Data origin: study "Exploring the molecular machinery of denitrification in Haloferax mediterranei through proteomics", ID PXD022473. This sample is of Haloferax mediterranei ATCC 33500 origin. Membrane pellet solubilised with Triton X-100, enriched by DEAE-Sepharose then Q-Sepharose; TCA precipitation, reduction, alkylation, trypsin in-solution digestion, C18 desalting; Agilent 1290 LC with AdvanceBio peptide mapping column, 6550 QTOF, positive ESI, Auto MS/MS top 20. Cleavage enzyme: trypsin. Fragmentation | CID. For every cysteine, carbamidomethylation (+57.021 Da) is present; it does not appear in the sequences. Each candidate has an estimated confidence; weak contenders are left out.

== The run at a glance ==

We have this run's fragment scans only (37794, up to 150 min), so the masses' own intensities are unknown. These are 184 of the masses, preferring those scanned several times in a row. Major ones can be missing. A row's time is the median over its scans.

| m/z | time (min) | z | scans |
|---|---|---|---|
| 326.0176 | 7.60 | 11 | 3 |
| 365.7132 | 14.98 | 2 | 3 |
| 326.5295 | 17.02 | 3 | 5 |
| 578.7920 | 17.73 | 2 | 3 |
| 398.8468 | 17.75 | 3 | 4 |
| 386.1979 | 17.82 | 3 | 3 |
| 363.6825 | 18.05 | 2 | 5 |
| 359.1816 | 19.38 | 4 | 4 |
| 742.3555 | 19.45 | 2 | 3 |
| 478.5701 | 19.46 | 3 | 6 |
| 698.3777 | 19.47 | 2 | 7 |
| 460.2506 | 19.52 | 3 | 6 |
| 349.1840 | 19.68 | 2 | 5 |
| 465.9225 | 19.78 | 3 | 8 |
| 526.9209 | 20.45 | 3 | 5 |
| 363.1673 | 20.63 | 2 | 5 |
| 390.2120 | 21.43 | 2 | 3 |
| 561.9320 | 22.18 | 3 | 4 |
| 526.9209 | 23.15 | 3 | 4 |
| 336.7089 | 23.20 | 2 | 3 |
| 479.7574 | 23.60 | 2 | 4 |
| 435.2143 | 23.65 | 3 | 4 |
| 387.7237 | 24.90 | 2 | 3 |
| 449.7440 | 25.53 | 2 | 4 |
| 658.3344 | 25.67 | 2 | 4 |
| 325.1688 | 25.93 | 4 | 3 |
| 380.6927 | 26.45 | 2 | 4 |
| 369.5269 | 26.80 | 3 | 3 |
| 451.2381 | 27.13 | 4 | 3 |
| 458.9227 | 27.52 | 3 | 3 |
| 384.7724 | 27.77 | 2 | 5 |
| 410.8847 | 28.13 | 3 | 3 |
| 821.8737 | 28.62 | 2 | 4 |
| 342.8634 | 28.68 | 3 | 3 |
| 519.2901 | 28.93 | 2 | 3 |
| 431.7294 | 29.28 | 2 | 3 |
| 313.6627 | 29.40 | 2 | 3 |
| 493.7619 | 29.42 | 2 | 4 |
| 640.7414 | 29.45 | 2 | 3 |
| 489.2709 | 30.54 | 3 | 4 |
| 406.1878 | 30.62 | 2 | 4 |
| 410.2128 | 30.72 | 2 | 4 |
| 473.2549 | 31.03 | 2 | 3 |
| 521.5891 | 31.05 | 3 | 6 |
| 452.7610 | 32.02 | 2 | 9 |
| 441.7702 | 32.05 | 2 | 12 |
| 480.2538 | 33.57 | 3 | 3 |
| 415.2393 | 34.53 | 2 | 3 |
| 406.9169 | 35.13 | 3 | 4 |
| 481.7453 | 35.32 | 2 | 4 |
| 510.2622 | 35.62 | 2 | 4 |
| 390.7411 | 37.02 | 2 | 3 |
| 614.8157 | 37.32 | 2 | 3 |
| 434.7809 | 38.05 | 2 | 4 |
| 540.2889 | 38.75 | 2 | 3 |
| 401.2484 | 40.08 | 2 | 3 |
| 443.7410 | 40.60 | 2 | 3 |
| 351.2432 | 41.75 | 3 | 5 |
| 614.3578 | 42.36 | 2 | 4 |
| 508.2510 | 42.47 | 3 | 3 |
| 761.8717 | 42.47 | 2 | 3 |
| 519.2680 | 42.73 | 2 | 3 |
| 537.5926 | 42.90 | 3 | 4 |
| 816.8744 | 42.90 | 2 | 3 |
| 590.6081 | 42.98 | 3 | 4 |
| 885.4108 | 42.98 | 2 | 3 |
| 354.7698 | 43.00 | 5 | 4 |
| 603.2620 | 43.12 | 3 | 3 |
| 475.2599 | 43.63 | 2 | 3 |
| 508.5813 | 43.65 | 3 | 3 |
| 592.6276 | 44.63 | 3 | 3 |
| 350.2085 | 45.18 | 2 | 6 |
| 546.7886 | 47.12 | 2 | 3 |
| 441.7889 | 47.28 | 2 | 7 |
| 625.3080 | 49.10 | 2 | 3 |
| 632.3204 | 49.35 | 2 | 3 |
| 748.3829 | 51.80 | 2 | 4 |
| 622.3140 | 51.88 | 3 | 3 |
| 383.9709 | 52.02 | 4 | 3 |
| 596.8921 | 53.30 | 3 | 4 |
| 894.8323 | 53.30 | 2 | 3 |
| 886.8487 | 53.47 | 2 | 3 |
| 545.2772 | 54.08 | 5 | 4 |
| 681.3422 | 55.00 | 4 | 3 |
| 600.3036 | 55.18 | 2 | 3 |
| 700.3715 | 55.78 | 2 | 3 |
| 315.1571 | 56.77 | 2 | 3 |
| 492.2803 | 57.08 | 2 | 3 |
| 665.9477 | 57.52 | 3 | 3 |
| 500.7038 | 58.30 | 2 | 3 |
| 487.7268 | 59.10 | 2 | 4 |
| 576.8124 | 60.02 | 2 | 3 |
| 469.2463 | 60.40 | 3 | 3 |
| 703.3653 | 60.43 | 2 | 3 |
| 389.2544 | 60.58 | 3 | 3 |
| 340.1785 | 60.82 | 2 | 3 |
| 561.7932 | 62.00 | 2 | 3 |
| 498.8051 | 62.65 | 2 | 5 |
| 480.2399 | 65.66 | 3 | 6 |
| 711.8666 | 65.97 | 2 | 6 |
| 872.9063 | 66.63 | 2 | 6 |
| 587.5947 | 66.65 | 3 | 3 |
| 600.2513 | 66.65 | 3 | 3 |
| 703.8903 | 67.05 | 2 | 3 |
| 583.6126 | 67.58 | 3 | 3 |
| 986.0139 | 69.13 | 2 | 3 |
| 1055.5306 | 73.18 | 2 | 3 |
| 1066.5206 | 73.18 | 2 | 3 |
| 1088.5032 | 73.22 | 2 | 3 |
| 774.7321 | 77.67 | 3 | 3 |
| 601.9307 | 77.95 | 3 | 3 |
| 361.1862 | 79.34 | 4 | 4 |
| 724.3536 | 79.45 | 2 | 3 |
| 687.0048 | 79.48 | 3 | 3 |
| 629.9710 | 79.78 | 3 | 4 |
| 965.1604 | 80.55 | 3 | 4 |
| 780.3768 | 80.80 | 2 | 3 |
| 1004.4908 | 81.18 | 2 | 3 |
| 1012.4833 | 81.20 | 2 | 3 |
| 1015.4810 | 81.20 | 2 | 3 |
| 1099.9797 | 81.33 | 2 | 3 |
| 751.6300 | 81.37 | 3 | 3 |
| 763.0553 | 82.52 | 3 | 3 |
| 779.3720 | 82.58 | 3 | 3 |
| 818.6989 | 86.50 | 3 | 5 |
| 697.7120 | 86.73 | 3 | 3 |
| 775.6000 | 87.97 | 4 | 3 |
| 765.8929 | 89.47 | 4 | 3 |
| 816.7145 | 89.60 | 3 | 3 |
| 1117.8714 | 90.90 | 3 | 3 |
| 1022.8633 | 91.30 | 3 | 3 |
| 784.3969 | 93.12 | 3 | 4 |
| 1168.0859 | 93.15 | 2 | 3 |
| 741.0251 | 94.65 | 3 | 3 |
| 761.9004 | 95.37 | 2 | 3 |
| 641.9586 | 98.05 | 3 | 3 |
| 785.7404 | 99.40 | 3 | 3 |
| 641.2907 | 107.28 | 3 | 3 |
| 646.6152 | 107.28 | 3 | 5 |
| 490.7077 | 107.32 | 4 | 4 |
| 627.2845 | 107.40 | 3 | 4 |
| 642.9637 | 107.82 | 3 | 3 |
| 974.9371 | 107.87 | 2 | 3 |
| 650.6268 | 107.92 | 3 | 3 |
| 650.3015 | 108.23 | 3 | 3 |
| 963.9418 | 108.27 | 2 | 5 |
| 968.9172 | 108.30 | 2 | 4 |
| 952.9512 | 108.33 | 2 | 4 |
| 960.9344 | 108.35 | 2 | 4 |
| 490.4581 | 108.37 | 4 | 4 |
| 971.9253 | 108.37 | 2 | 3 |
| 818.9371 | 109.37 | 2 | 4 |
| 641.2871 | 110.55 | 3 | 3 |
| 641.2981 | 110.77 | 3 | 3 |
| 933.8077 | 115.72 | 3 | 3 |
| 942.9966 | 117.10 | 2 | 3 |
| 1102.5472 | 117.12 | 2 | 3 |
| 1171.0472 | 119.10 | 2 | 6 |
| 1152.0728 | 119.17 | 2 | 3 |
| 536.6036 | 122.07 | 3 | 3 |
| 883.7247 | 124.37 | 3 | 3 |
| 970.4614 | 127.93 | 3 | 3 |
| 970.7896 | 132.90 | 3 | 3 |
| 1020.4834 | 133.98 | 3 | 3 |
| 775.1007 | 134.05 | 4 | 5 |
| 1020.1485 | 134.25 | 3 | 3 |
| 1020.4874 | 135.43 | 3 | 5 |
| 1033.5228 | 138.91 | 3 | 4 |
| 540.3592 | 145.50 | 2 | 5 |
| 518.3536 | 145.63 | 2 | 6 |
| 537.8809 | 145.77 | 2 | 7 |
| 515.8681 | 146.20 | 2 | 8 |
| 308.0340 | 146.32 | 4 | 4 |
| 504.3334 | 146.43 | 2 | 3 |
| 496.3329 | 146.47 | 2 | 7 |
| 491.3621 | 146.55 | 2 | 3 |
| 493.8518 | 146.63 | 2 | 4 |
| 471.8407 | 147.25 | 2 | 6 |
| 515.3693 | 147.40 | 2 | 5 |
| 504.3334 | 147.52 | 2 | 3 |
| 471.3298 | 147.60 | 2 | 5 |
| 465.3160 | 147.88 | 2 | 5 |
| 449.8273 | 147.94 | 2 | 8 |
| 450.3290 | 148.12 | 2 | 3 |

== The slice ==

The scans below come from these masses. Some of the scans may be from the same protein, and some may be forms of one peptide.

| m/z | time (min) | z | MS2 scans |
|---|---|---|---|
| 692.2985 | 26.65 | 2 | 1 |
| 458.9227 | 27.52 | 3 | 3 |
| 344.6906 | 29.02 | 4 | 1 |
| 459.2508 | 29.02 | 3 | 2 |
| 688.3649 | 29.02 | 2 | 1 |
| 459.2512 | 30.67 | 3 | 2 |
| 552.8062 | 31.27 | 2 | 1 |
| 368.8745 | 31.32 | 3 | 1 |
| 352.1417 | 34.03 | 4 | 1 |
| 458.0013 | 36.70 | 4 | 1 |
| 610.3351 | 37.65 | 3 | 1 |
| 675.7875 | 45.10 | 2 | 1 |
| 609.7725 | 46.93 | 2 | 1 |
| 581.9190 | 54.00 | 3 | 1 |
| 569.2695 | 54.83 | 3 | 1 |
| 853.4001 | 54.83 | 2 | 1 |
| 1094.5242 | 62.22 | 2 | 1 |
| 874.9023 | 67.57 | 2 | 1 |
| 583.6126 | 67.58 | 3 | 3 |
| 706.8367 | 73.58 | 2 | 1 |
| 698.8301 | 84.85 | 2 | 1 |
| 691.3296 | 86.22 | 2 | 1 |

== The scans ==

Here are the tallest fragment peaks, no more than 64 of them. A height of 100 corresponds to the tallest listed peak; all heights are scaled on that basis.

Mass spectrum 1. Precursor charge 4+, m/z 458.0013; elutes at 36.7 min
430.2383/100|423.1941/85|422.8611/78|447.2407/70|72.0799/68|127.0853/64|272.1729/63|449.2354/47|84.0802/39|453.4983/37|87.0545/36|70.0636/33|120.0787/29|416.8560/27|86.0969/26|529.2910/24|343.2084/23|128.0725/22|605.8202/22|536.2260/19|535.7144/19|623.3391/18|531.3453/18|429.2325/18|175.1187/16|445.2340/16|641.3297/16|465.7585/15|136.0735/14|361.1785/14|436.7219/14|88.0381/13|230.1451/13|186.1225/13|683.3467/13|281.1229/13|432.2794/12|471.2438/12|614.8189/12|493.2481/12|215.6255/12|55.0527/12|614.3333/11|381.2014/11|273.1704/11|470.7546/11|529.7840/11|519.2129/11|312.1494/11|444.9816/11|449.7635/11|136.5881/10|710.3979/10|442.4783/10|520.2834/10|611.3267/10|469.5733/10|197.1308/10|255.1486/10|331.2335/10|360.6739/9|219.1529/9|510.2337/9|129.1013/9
Assignment: NRKPDVFTVNGK(+43.01)SAPR - fairly confident, 90%
Protein: Membrane protein (aniA, I3R6M2)
Matched peaks:
- 430.2383: y4
- 72.0799: Imm-V
- 272.1729: y2
- 84.0802: Imm-K-NH3
- 453.4983: prec-H2O 4+
- 87.0545: a1
- 70.0636: Imm-P
- 120.0787: Imm-F
- 529.2910: b9 2+
- 343.2084: y3
- 605.8202: b11-H2O 2+
- 429.2325: b7 2+
- 175.1187: y1
- 445.2340: y12 3+
- 641.3297: y6-NH3
- 88.0381: Imm-D
- 471.2438: b8-NH3 2+
- 614.8189: b11 2+
- 215.6255: y4 2+
- 470.7546: b8-H2O 2+
- 136.5881: y2 2+
- 710.3979: b6
- 520.2834: y14 3+
- 611.3267: b5
- 255.1486: y2-NH3

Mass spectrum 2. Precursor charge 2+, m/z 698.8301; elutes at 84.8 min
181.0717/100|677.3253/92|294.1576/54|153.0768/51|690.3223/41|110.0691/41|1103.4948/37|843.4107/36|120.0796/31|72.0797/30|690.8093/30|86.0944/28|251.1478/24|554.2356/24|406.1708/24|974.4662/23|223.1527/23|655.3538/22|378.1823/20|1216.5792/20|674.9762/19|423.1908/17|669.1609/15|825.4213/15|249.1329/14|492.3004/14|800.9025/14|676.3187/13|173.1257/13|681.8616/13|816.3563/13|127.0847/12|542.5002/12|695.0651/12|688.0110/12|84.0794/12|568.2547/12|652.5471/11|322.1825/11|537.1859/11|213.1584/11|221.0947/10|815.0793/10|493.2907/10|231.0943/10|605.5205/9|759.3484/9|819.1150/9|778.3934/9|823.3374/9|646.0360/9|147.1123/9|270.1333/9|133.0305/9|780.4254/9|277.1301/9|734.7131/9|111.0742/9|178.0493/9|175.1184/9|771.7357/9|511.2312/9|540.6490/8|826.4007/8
Assignment: (+43.01)-HIEMGMYGIFR - fairly confident, 85%
Protein: Membrane protein (aniA, I3R6M2)
Matched peaks:
- 181.0717: b1
- 294.1576: b2
- 153.0768: a1
- 690.3223: prec-NH3 2+
- 110.0691: Imm-H
- 1103.4948: y9
- 843.4107: y7
- 120.0796: Imm-F
- 86.0944: Imm-L/I
- 554.2356: b4
- 974.4662: y8
- 655.3538: y5
- 1216.5792: y10
- 423.1908: b3
- 492.3004: y4
- 322.1825: y2
- 111.0742: Imm-H iso1
- 175.1184: y1
- 826.4007: y7-NH3

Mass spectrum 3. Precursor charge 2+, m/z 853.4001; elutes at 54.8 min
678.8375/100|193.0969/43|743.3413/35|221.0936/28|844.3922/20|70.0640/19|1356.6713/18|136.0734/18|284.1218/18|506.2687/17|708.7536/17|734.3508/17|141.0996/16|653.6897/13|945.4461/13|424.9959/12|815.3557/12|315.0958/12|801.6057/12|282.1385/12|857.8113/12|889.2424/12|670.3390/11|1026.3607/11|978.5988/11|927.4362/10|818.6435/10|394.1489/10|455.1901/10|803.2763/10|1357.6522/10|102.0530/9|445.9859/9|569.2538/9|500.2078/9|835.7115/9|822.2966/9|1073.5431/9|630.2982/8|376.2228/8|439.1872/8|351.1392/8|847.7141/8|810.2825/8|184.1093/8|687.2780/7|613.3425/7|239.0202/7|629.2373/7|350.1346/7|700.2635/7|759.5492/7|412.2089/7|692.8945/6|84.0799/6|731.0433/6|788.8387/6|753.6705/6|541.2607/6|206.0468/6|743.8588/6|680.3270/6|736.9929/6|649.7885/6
Assignment: GYEPADKEYFMTVR - fairly confident, 90%
Protein: Membrane protein (aniA, I3R6M2)
Matched peaks:
- 678.8375: y11 2+
- 193.0969: a2
- 743.3413: y12 2+
- 221.0936: b2
- 844.3922: prec-H2O 2+
- 70.0640: Imm-P
- 1356.6713: y11
- 136.0734: Imm-Y
- 284.1218: internal-PAD
- 506.2687: y4
- 734.3508: y12-H2O 2+
- 945.4461: y7
- 927.4362: y7-H2O
- 500.2078: b5-H2O
- 1073.5431: y8
- 630.2982: y10 2+
- 350.1346: b3
- 84.0799: Imm-K-NH3
- 541.2607: internal-PADKE

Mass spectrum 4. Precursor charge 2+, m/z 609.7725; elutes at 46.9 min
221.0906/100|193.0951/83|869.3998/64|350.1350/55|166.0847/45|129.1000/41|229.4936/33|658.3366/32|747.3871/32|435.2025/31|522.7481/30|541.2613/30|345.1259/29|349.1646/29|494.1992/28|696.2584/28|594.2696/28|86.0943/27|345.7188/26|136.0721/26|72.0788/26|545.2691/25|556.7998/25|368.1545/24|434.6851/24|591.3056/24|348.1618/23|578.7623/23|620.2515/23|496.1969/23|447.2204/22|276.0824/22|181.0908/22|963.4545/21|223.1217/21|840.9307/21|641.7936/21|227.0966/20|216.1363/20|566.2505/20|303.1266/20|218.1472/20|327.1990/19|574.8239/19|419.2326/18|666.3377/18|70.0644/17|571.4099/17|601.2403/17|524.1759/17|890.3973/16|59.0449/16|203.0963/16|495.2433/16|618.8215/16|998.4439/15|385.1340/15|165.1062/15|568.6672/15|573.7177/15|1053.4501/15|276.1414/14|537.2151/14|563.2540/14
Assignment: GYEPADKEYF - tentative, 45%
Protein: Membrane protein (aniA, I3R6M2), if the peptide is right
Matched peaks:
- 221.0906: b2
- 193.0951: a2
- 869.3998: y7
- 350.1350: b3
- 166.0847: y1
- 435.2025: y7 2+
- 541.2613: internal-PADKE
- 70.0644: Imm-P
- 890.3973: b8
- 998.4439: y8
- 1053.4501: b9

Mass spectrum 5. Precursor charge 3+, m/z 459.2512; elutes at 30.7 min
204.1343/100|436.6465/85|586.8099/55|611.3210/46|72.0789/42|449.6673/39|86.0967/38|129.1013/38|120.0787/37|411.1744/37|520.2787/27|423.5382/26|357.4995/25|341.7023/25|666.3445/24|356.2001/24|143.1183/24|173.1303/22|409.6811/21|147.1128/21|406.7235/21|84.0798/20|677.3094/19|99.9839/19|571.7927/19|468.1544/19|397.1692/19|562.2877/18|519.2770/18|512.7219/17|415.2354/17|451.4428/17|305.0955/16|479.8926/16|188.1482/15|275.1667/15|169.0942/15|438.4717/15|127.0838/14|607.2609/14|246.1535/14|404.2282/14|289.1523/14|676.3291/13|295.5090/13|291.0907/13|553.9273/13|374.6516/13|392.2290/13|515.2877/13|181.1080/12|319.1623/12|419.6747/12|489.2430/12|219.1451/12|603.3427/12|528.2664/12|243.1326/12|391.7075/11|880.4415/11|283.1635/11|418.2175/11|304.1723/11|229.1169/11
Assignment: NRKPDVFTVN(+0.98)GK - confident, 99%
Protein: Membrane protein (aniA, I3R6M2)
Matched peaks:
- 204.1343: y2
- 586.8099: b10 2+
- 611.3210: b5
- 72.0789: Imm-V
- 129.1013: y1-H2O
- 120.0787: Imm-F
- 666.3445: y6
- 147.1128: y1
- 84.0798: Imm-K-NH3
- 519.2770: y5
- 319.1623: y3
- 880.4415: y8

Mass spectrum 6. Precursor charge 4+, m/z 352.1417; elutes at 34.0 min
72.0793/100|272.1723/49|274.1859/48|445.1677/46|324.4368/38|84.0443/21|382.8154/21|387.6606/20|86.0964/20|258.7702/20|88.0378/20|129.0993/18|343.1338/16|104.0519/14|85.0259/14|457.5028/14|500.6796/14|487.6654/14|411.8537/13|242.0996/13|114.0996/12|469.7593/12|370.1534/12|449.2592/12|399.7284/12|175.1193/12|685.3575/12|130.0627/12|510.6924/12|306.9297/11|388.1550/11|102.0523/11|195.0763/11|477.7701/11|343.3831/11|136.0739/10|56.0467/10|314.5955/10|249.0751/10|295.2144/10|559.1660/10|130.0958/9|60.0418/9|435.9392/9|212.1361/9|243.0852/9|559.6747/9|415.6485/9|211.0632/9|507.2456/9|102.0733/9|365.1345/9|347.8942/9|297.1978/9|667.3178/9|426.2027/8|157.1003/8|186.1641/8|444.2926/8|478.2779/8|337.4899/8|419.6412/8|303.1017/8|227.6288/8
Assignment: unidentified

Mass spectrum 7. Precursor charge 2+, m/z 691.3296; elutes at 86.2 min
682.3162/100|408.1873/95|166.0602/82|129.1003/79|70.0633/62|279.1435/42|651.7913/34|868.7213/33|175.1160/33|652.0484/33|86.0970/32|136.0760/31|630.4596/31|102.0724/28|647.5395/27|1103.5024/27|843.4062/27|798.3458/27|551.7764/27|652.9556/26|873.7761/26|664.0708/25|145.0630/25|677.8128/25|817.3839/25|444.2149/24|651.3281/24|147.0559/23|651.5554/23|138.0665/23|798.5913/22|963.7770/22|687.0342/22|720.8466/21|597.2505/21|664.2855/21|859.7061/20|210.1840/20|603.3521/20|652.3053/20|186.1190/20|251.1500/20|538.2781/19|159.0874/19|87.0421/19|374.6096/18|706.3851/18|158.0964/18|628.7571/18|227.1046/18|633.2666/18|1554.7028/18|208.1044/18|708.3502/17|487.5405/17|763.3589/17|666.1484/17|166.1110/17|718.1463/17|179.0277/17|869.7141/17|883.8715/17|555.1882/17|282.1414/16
Against scan 2, this peptide measures about 15.00 Da lighter. Recurring here: that scan's y1, y7 and y9. Shifted by that mass: that scan's b3 to 408.1873.
Assignment: (+27.99)-HIEMGMYGIFR - fairly confident, 85%
Protein: Membrane protein (aniA, I3R6M2)
Matched peaks:
- 682.3162: prec-H2O 2+
- 408.1873: b3
- 166.0602: b1
- 279.1435: b2
- 175.1160: y1
- 86.0970: Imm-L/I
- 136.0760: Imm-Y
- 1103.5024: y9
- 843.4062: y7
- 138.0665: a1
- 251.1500: a2

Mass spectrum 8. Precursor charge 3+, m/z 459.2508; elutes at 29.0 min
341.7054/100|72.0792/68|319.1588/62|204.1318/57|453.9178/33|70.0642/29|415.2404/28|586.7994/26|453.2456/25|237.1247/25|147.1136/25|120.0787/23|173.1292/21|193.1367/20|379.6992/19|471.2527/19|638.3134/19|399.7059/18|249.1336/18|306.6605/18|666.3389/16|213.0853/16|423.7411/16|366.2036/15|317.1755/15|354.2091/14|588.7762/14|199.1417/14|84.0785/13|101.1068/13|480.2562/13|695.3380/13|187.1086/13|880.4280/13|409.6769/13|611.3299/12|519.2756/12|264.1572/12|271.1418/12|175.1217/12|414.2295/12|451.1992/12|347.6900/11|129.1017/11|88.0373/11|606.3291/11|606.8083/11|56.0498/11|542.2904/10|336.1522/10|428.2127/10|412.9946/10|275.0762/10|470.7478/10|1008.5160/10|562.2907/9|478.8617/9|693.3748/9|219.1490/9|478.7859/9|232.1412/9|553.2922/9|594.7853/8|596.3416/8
Same precursor as scan 5, but 2 min earlier. Shared peaks include that scan's b5, b10 2+, y1, y2, y3, y5, y6 and y8.
Assignment: NRKPDVFTVN(+0.98)GK - confident, 99%
Protein: Membrane protein (aniA, I3R6M2)
Matched peaks:
- 72.0792: Imm-V
- 319.1588: y3
- 204.1318: y2
- 70.0642: Imm-P
- 586.7994: b10 2+
- 453.2456: prec-H2O 3+
- 147.1136: y1
- 120.0787: Imm-F
- 666.3389: y6
- 84.0785: Imm-K-NH3
- 101.1068: Imm-K
- 187.1086: y2-NH3
- 880.4280: y8
- 611.3299: b5
- 519.2756: y5
- 129.1017: y1-H2O
- 88.0373: Imm-D
- 606.8083: b11-NH3 2+
- 470.7478: b8-H2O 2+
- 553.2922: y10 2+

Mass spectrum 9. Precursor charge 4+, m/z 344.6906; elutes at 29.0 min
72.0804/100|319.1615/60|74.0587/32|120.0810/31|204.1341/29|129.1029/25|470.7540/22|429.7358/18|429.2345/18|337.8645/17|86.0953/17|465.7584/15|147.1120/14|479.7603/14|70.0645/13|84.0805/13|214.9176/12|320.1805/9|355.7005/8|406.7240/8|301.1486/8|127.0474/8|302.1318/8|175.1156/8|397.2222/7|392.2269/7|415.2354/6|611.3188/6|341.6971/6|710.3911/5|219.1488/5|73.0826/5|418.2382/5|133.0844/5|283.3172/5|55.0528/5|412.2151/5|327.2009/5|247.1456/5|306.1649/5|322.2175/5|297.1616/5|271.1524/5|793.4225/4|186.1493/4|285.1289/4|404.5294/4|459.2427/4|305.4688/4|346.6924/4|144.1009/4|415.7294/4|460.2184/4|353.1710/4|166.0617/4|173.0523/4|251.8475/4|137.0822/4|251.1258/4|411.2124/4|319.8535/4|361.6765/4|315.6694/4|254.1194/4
The same neutral mass as scan 5, at another charge, but 2 min earlier. The peaks in common include that scan's b5, y1, y2 and y3.
Assignment: NRKPDVFTVN(+0.98)GK - fairly confident, 90%
Protein: Membrane protein (aniA, I3R6M2)
Matched peaks:
- 72.0804: Imm-V
- 319.1615: y3
- 74.0587: y1 2+
- 120.0810: Imm-F
- 204.1341: y2
- 129.1029: y1-H2O
- 470.7540: b8-H2O 2+
- 429.7358: b7 2+ iso1
- 429.2345: b7 2+
- 147.1120: y1
- 479.7603: b8 2+
- 70.0645: Imm-P
- 84.0805: Imm-K-NH3
- 320.1805: b8 3+
- 355.7005: b6 2+
- 301.1486: y3-H2O
- 302.1318: y3-NH3
- 611.3188: b5
- 710.3911: b6
- 219.1488: internal-VF-CO
- 73.0826: Imm-V iso1
- 247.1456: internal-VF
- 306.1649: b5 2+
- 297.1616: b5-H2O 2+
- 271.1524: b2
- 346.6924: b6-H2O 2+

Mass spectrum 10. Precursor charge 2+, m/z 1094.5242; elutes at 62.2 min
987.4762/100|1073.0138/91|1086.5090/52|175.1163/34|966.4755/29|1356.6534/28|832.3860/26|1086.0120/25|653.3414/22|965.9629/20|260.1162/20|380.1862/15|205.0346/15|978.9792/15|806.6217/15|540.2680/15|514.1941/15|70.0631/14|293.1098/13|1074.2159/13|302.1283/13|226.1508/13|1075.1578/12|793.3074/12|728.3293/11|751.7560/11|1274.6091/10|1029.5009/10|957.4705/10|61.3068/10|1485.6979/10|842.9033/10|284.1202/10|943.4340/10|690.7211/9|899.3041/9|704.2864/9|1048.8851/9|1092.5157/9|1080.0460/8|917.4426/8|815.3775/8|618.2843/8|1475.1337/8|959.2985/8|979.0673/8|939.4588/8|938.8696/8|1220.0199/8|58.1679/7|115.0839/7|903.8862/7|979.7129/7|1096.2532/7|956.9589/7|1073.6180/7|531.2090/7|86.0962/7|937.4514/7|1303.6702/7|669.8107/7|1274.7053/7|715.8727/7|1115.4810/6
Assignment: (+43.01)-VDPKGYEPADKEYFMTVR - doubtful, 15%; VDPK(+43.01)GYEPADKEYFMTVR - doubtful, 10%
Protein: Membrane protein (aniA, I3R6M2), if the peptide is right
Matched peaks (top candidate):
- 1086.5090: prec-NH3 2+ iso1
- 175.1163: y1
- 1356.6534: y11
- 832.3860: b7
- 1086.0120: prec-NH3 2+
- 653.3414: y5
- 965.9629: y16 2+
- 540.2680: b5
- 70.0631: Imm-P
- 957.4705: y16-NH3 2+
- 1485.6979: y12
- 284.1202: internal-PAD
- 917.4426: y15 2+
- 115.0839: a1
- 956.9589: y16-H2O 2+
- 1115.4810: b10

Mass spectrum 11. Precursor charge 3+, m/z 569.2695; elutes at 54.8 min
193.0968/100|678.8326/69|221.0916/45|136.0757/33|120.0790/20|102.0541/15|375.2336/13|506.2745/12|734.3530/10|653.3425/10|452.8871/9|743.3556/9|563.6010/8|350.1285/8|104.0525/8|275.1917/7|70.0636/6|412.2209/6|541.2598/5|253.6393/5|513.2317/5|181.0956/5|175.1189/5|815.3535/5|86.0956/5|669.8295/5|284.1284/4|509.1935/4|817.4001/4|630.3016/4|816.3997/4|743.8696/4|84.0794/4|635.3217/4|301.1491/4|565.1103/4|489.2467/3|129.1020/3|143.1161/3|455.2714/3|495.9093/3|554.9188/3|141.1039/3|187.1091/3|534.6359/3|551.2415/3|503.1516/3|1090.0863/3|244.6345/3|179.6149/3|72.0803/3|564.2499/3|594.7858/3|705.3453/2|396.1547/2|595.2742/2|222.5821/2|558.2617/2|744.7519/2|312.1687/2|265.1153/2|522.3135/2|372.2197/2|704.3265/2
The same neutral mass as scan 3, at another charge and at about the same time. Shared peaks include that scan's b2, b3, y4, y10 2+, y11 2+ and y12 2+.
Assignment: GYEPADKEYFMTVR - confident, 99%
Protein: Membrane protein (aniA, I3R6M2)
Matched peaks:
- 193.0968: a2
- 678.8326: y11 2+
- 221.0916: b2
- 136.0757: Imm-Y
- 120.0790: Imm-F
- 102.0541: Imm-E
- 375.2336: y3
- 506.2745: y4
- 734.3530: y12-H2O 2+
- 653.3425: y5
- 452.8871: y11 3+
- 743.3556: y12 2+
- 563.6010: prec-NH3 3+
- 350.1285: b3
- 104.0525: Imm-M
- 70.0636: Imm-P
- 412.2209: internal-PADK
- 541.2598: internal-PADKE
- 253.6393: y4 2+
- 175.1189: y1
- 669.8295: y11-H2O 2+
- 817.4001: y6 iso1
- 630.3016: y10 2+
- 816.3997: y6
- 84.0794: Imm-K-NH3
- 635.3217: y5-H2O
- 489.2467: y4-NH3
- 244.6345: y4-H2O 2+
- 72.0803: Imm-V
- 594.7858: y9 2+
- 704.3265: internal-PADKEY

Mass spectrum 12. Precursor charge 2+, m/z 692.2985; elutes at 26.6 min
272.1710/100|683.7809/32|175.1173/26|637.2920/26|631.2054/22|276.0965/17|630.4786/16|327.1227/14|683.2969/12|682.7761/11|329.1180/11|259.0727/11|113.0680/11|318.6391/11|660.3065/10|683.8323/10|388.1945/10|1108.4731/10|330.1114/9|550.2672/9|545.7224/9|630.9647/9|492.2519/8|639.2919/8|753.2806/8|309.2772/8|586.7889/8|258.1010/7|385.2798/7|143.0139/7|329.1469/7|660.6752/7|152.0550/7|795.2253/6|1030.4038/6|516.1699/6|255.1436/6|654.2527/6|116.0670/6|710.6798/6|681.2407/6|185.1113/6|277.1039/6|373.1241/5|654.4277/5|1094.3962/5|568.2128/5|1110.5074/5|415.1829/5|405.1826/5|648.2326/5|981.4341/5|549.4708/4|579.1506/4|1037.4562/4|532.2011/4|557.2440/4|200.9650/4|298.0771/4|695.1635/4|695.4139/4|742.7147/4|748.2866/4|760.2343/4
Assignment: QM(+15.99)AGEDVSYDPR - confident, 99%
Protein: Membrane protein (aniA, I3R6M2)
Matched peaks:
- 272.1710: y2
- 683.7809: prec-NH3 2+
- 175.1173: y1
- 637.2920: y5
- 631.2054: b6-NH3
- 276.0965: b2
- 683.2969: prec-H2O 2+
- 259.0727: b2-NH3
- 1108.4731: y10
- 330.1114: b3-NH3
- 550.2672: y4
- 516.1699: b5-NH3
- 255.1436: y2-NH3
- 1094.3962: b10-H2O
- 648.2326: b6
- 1037.4562: y9

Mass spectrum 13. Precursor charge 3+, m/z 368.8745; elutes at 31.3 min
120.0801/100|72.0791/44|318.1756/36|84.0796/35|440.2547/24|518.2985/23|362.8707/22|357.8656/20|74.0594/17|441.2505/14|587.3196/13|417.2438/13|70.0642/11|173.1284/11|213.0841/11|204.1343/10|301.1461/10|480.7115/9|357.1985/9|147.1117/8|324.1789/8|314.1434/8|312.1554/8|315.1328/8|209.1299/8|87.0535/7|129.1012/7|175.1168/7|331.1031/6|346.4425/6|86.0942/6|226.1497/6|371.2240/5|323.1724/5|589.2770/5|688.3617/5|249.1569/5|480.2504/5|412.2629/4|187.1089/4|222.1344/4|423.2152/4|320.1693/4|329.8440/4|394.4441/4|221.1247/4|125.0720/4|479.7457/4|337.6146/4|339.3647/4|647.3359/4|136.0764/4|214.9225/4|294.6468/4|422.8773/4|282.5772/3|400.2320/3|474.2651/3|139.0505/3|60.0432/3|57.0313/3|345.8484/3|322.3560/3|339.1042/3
Compared with scan 9, this peptide measures about 271.13 Da lighter. Shared peaks include scan 9's y1, y1 2+ and y2.
Assignment: KPDVFTVNGK - confident, 99%
Protein: Membrane protein (aniA, I3R6M2)
Matched peaks:
- 120.0801: Imm-F
- 72.0791: Imm-V
- 318.1756: y3
- 84.0796: Imm-K-NH3
- 440.2547: b4
- 518.2985: y5
- 362.8707: prec-H2O 3+
- 74.0594: y1 2+
- 587.3196: b5
- 417.2438: y4
- 70.0642: Imm-P
- 213.0841: internal-PD
- 204.1343: y2
- 301.1461: y3-NH3
- 147.1117: y1
- 324.1789: y6-H2O 2+
- 312.1554: internal-PDV
- 209.1299: y4 2+
- 87.0535: Imm-N
- 129.1012: y1-H2O
- 323.1724: b3-H2O
- 688.3617: b6
- 480.2504: y9-NH3 2+
- 187.1089: y2-NH3
- 479.7457: b9 2+

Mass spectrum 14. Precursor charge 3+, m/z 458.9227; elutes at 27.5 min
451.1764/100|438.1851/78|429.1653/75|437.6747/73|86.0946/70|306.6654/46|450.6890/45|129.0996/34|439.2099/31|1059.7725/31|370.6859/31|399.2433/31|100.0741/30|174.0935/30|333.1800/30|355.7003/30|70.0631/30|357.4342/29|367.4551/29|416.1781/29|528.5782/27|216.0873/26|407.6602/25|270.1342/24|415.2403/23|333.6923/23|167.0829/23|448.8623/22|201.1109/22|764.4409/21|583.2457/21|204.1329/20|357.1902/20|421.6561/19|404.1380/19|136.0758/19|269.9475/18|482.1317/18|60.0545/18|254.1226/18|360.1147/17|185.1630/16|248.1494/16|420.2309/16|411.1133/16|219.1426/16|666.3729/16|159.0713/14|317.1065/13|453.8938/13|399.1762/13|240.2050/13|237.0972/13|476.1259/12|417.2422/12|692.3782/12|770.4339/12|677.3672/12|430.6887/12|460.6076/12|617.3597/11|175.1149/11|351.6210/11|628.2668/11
Assignment: NRKPDVFTVNGK - fairly confident, 90%
Protein: Membrane protein (aniA, I3R6M2)
Matched peaks:
- 399.2433: b3
- 333.1800: y6 2+
- 355.7003: b6 2+
- 70.0631: Imm-P
- 764.4409: y7
- 204.1329: y2
- 136.0758: b2 2+
- 254.1226: b2-NH3
- 420.2309: b7-H2O 2+
- 417.2422: y4
- 692.3782: b6-H2O

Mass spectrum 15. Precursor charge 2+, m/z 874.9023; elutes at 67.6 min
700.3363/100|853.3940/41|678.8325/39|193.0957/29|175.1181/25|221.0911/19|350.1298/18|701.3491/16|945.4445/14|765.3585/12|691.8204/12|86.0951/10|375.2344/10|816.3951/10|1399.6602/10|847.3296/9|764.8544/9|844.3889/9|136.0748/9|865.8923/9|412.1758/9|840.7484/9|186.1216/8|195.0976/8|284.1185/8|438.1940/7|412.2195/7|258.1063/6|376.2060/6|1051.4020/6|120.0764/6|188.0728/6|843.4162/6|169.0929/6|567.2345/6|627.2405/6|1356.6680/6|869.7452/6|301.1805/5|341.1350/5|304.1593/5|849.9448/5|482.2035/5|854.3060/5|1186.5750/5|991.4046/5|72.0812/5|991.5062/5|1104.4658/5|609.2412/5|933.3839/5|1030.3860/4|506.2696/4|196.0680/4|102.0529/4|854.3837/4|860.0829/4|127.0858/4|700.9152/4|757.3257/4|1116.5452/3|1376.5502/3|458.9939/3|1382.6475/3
Relative to scan 11, this peptide measures about 43.00 Da heavier. The peaks in common include that scan's b2, b3, y1, y3, y4 and y6. Moved by the same mass, divided by the ion's charge: scan 11's y11 2+ to 700.3363, y12 2+ to 764.8544.
Assignment: GYEPADK(+43.01)EYFMTVR - fairly confident, 90%
Protein: Membrane protein (aniA, I3R6M2)
Matched peaks:
- 700.3363: y11 2+
- 193.0957: a2
- 175.1181: y1
- 221.0911: b2
- 350.1298: b3
- 945.4445: y7
- 765.3585: y12 2+ iso1
- 691.8204: y11-NH3 2+
- 375.2344: y3
- 816.3951: y6
- 1399.6602: y11
- 764.8544: y12 2+
- 136.0748: Imm-Y
- 865.8923: prec-H2O 2+
- 72.0812: Imm-V
- 933.3839: b8
- 506.2696: y4
- 102.0529: Imm-E
- 1116.5452: y8
- 1382.6475: y11-NH3

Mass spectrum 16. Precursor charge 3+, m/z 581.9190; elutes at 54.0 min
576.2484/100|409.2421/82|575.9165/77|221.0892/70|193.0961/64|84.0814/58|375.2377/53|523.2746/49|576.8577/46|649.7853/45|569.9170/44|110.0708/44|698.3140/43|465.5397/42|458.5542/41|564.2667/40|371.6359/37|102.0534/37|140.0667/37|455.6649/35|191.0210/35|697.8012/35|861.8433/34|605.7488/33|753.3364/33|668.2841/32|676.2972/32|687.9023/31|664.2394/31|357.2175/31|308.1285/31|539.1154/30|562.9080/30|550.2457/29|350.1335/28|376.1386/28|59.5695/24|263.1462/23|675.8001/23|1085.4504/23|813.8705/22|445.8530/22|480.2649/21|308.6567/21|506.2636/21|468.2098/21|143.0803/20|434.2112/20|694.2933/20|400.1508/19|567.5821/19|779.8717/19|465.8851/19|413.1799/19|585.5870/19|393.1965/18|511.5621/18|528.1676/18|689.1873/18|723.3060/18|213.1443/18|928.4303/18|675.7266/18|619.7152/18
Assignment: no confident match

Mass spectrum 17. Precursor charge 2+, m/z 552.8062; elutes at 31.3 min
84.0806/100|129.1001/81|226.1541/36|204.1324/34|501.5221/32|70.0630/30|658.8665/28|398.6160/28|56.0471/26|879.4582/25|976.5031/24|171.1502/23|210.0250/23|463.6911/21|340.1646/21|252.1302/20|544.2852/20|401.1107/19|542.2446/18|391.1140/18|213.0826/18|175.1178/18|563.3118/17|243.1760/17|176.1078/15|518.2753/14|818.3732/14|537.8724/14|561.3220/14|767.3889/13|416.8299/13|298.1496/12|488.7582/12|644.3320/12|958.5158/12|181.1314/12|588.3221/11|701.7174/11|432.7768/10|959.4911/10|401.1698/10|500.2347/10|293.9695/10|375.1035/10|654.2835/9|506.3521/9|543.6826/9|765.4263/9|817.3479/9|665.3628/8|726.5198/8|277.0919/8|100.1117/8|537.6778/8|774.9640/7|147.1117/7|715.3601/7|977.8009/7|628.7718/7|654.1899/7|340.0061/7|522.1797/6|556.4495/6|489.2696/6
Assignment: KPDVFTVNGK - confident, 98%
Protein: Membrane protein (aniA, I3R6M2)
Matched peaks:
- 84.0806: Imm-K-NH3
- 226.1541: b2
- 204.1324: y2
- 70.0630: Imm-P
- 879.4582: y8
- 976.5031: y9
- 544.2852: prec-NH3 2+
- 488.7582: y9 2+
- 958.5158: b9
- 959.4911: y9-NH3
- 665.3628: y6
- 147.1117: y1

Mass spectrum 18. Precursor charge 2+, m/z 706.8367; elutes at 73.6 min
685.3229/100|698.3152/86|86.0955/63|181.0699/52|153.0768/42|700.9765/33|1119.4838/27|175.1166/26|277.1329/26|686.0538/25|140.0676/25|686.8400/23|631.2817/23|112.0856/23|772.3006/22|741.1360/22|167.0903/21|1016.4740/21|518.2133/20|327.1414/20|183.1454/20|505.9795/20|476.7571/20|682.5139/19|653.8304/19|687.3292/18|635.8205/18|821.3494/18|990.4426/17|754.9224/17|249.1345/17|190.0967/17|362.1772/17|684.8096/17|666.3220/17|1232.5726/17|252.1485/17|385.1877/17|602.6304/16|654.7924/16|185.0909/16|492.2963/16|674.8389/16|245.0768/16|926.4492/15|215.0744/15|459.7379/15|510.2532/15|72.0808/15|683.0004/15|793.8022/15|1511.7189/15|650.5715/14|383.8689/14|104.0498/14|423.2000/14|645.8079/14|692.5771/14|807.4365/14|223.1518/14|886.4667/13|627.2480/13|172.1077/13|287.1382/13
Against scan 2, the neutral mass is about 16.01 Da heavier. The peaks in common include scan 2's b1 and y1. Shifted by that mass: that scan's y9 to 1119.4838, y10 to 1232.5726.
Assignment: (+43.01)-HIEM(+15.99)GMYGIFR - tentative, 55%; (+43.01)-HIEMGM(+15.99)YGIFR - doubtful, 35%
Protein: Membrane protein (aniA, I3R6M2)
Matched peaks (top candidate):
- 86.0955: Imm-L/I
- 181.0699: b1
- 153.0768: a1
- 1119.4838: y9
- 175.1166: y1
- 112.0856: Imm-R-NH3
- 990.4426: y8
- 1232.5726: y10
- 385.1877: y6-NH3 2+
- 926.4492: y8-CH4SO
- 104.0498: Imm-M
- 627.2480: b5

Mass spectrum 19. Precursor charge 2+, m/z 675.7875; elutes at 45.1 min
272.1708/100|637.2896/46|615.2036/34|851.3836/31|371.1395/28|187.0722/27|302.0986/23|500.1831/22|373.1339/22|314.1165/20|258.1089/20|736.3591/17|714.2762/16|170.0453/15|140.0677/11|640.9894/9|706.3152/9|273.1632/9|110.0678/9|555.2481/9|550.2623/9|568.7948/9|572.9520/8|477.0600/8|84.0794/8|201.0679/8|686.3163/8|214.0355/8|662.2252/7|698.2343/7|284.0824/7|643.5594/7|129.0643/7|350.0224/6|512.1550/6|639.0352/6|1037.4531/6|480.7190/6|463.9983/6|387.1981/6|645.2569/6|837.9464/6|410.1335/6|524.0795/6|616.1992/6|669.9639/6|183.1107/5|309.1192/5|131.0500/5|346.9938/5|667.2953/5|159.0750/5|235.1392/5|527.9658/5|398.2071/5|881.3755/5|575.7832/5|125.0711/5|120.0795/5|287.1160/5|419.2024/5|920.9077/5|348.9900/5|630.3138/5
Relative to scan 12, the neutral mass is about 33.02 Da lighter. Shared peaks include that scan's y2, y4, y5 and y9. Moved by the same mass: scan 12's b6 to 615.2036.
Assignment: (-17.03)-QMAGEDVSYDPR - confident, 99%
Protein: Membrane protein (aniA, I3R6M2)
Matched peaks:
- 272.1708: y2
- 637.2896: y5
- 615.2036: b6
- 851.3836: y7
- 371.1395: b4
- 187.0722: internal-GE
- 302.0986: internal-GED
- 500.1831: b5
- 373.1339: internal-AGED
- 314.1165: b3
- 258.1089: internal-AGE
- 736.3591: y6
- 714.2762: b7
- 550.2623: y4
- 129.0643: internal-AG
- 1037.4531: y9
- 387.1981: y3
- 159.0750: internal-GE-CO

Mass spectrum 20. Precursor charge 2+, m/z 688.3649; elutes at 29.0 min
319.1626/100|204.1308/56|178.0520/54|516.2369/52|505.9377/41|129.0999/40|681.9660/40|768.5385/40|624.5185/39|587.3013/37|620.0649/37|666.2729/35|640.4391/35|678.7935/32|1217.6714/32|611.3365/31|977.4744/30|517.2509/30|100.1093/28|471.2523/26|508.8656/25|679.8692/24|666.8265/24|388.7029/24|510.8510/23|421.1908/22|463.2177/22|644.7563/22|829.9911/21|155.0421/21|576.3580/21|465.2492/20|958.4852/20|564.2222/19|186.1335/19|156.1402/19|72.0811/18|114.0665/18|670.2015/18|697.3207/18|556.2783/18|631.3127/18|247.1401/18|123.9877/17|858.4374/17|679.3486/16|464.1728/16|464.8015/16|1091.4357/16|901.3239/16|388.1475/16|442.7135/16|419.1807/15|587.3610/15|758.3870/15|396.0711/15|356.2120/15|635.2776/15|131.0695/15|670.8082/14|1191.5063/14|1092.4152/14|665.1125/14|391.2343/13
Assignment: not identified

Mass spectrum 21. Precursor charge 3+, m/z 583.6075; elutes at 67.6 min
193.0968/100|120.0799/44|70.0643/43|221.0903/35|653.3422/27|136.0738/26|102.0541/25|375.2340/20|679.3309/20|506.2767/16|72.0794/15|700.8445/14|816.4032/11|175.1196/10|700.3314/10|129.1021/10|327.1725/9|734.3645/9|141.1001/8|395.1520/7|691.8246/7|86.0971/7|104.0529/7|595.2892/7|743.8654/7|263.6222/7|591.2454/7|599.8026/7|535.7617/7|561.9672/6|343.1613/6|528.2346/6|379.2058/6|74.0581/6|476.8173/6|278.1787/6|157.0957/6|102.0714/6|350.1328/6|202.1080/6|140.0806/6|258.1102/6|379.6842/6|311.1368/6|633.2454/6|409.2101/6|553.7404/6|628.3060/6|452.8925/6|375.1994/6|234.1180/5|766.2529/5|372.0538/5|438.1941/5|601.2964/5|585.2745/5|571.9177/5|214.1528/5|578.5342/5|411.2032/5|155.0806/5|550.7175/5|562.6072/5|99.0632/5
Same neutral mass as scan 15, in a different charge state and at about the same time. Shared peaks include scan 15's b2, b3, y1, y3, y4, y6 and y11 2+.
Assignment: GYEPADK(+43.01)EYFMTVR - fairly confident, 90%
Protein: Membrane protein (aniA, I3R6M2)
Matched peaks:
- 193.0968: a2
- 120.0799: Imm-F
- 70.0643: Imm-P
- 221.0903: b2
- 653.3422: y5
- 136.0738: Imm-Y
- 102.0541: Imm-E
- 375.2340: y3
- 506.2767: y4
- 72.0794: Imm-V
- 816.4032: y6
- 175.1196: y1
- 700.3314: y11 2+
- 327.1725: y5 2+
- 691.8246: y11-NH3 2+
- 104.0529: Imm-M
- 350.1328: b3
- 311.1368: internal-YF
- 633.2454: b6

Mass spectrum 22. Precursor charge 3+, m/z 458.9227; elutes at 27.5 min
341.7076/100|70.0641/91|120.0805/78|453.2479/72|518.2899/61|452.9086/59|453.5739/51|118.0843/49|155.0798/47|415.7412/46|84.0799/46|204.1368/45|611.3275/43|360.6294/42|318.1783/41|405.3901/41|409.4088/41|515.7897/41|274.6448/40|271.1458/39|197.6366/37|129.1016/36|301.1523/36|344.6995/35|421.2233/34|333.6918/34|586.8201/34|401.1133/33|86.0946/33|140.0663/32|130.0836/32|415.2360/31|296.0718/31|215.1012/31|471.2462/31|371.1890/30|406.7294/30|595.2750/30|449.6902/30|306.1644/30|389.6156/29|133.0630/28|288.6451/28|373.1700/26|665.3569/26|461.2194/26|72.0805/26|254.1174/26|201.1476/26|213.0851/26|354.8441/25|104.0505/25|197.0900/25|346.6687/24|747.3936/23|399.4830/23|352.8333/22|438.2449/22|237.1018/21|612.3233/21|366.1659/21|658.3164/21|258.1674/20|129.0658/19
Against scan 8, the neutral mass is about 0.98 Da lighter. Recurring here: scan 8's b5 and y2. Shifted by that mass: scan 8's y3 to 318.1783, y5 to 518.2899, y6 to 665.3569.
Assignment: NRKPDVFTVNGK - fairly confident, 90%
Protein: Membrane protein (aniA, I3R6M2)
Matched peaks:
- 70.0641: Imm-P
- 120.0805: Imm-F
- 453.2479: prec-NH3 3+
- 518.2899: y5
- 452.9086: prec-H2O 3+
- 84.0799: Imm-K-NH3
- 204.1368: y2
- 611.3275: b5
- 318.1783: y3
- 129.1016: y1-H2O
- 301.1523: y3-NH3
- 471.2462: b8-NH3 2+
- 306.1644: b5 2+
- 665.3569: y6
- 72.0805: Imm-V
- 747.3936: y7-NH3

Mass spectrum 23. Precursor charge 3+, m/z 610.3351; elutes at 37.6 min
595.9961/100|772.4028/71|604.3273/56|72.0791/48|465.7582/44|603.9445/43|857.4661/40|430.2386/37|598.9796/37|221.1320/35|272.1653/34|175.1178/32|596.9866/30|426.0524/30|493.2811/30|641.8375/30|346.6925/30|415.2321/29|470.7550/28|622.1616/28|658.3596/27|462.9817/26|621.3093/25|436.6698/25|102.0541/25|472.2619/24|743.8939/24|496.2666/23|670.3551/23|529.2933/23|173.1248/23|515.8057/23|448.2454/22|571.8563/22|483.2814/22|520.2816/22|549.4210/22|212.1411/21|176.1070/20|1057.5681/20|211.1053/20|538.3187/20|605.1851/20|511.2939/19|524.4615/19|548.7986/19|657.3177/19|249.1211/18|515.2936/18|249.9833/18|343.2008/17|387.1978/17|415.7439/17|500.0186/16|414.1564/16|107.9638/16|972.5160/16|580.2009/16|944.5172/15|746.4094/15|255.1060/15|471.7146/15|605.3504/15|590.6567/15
Assignment: NRKPDVFTVNGK(+43.01)SAPR - tentative, 40%
Protein: Membrane protein (aniA, I3R6M2), if the peptide is right
Matched peaks:
- 772.4028: y7
- 604.3273: prec-H2O 3+
- 72.0791: Imm-V
- 857.4661: b7
- 430.2386: y4
- 175.1178: y1
- 346.6925: b6-H2O 2+
- 470.7550: b8-H2O 2+
- 658.3596: y6
- 743.8939: b13 2+
- 529.2933: b9 2+
- 520.2816: b9-H2O 2+
- 1057.5681: b9
- 387.1978: internal-GK(+43.01)SA
- 972.5160: y9

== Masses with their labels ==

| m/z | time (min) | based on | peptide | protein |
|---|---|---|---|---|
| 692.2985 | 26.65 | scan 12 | QM(+15.99)AGEDVSYDPR | aniA |
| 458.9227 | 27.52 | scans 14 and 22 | NRKPDVFTVNGK | aniA |
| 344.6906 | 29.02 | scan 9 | NRKPDVFTVN(+0.98)GK | aniA |
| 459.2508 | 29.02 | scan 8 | NRKPDVFTVN(+0.98)GK | aniA |
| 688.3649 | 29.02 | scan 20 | not assigned | - |
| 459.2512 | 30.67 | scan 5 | NRKPDVFTVN(+0.98)GK | aniA |
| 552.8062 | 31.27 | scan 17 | KPDVFTVNGK | aniA |
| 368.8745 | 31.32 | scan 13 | KPDVFTVNGK | aniA |
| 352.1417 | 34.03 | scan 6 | not assigned | - |
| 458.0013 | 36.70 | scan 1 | NRKPDVFTVNGK(+43.01)SAPR | aniA |
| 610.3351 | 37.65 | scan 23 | NRKPDVFTVNGK(+43.01)SAPR (only a guess) | aniA, if the peptide is right |
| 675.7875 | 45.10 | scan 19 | (-17.03)-QMAGEDVSYDPR | aniA |
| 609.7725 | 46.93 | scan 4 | GYEPADKEYF (only a guess) | aniA, if the peptide is right |
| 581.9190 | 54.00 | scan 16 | not assigned | - |
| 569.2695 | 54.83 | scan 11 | GYEPADKEYFMTVR | aniA |
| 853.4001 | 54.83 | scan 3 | GYEPADKEYFMTVR | aniA |
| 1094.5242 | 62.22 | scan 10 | (+43.01)-VDPKGYEPADKEYFMTVR (only a guess) | aniA, if the peptide is right |
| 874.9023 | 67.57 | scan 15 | GYEPADK(+43.01)EYFMTVR | aniA |
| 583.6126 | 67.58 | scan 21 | GYEPADK(+43.01)EYFMTVR | aniA |
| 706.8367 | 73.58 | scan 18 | (+43.01)-HIEM(+15.99)GMYGIFR (site uncertain) | aniA |
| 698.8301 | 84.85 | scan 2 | (+43.01)-HIEMGMYGIFR | aniA |
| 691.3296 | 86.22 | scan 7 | (+27.99)-HIEMGMYGIFR | aniA |

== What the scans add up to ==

- Scans 1, 2, 3, 5, 7, 8, 9, 11, 12, 13, 14, 15, 17, 18, 19, 21 and 22: 6 peptides of Membrane protein (aniA, I3R6M2). These scans cover residues 194-204, 209-222 and 231-258 of its 386 residues. Scans 4, 10 and 23 may belong here too.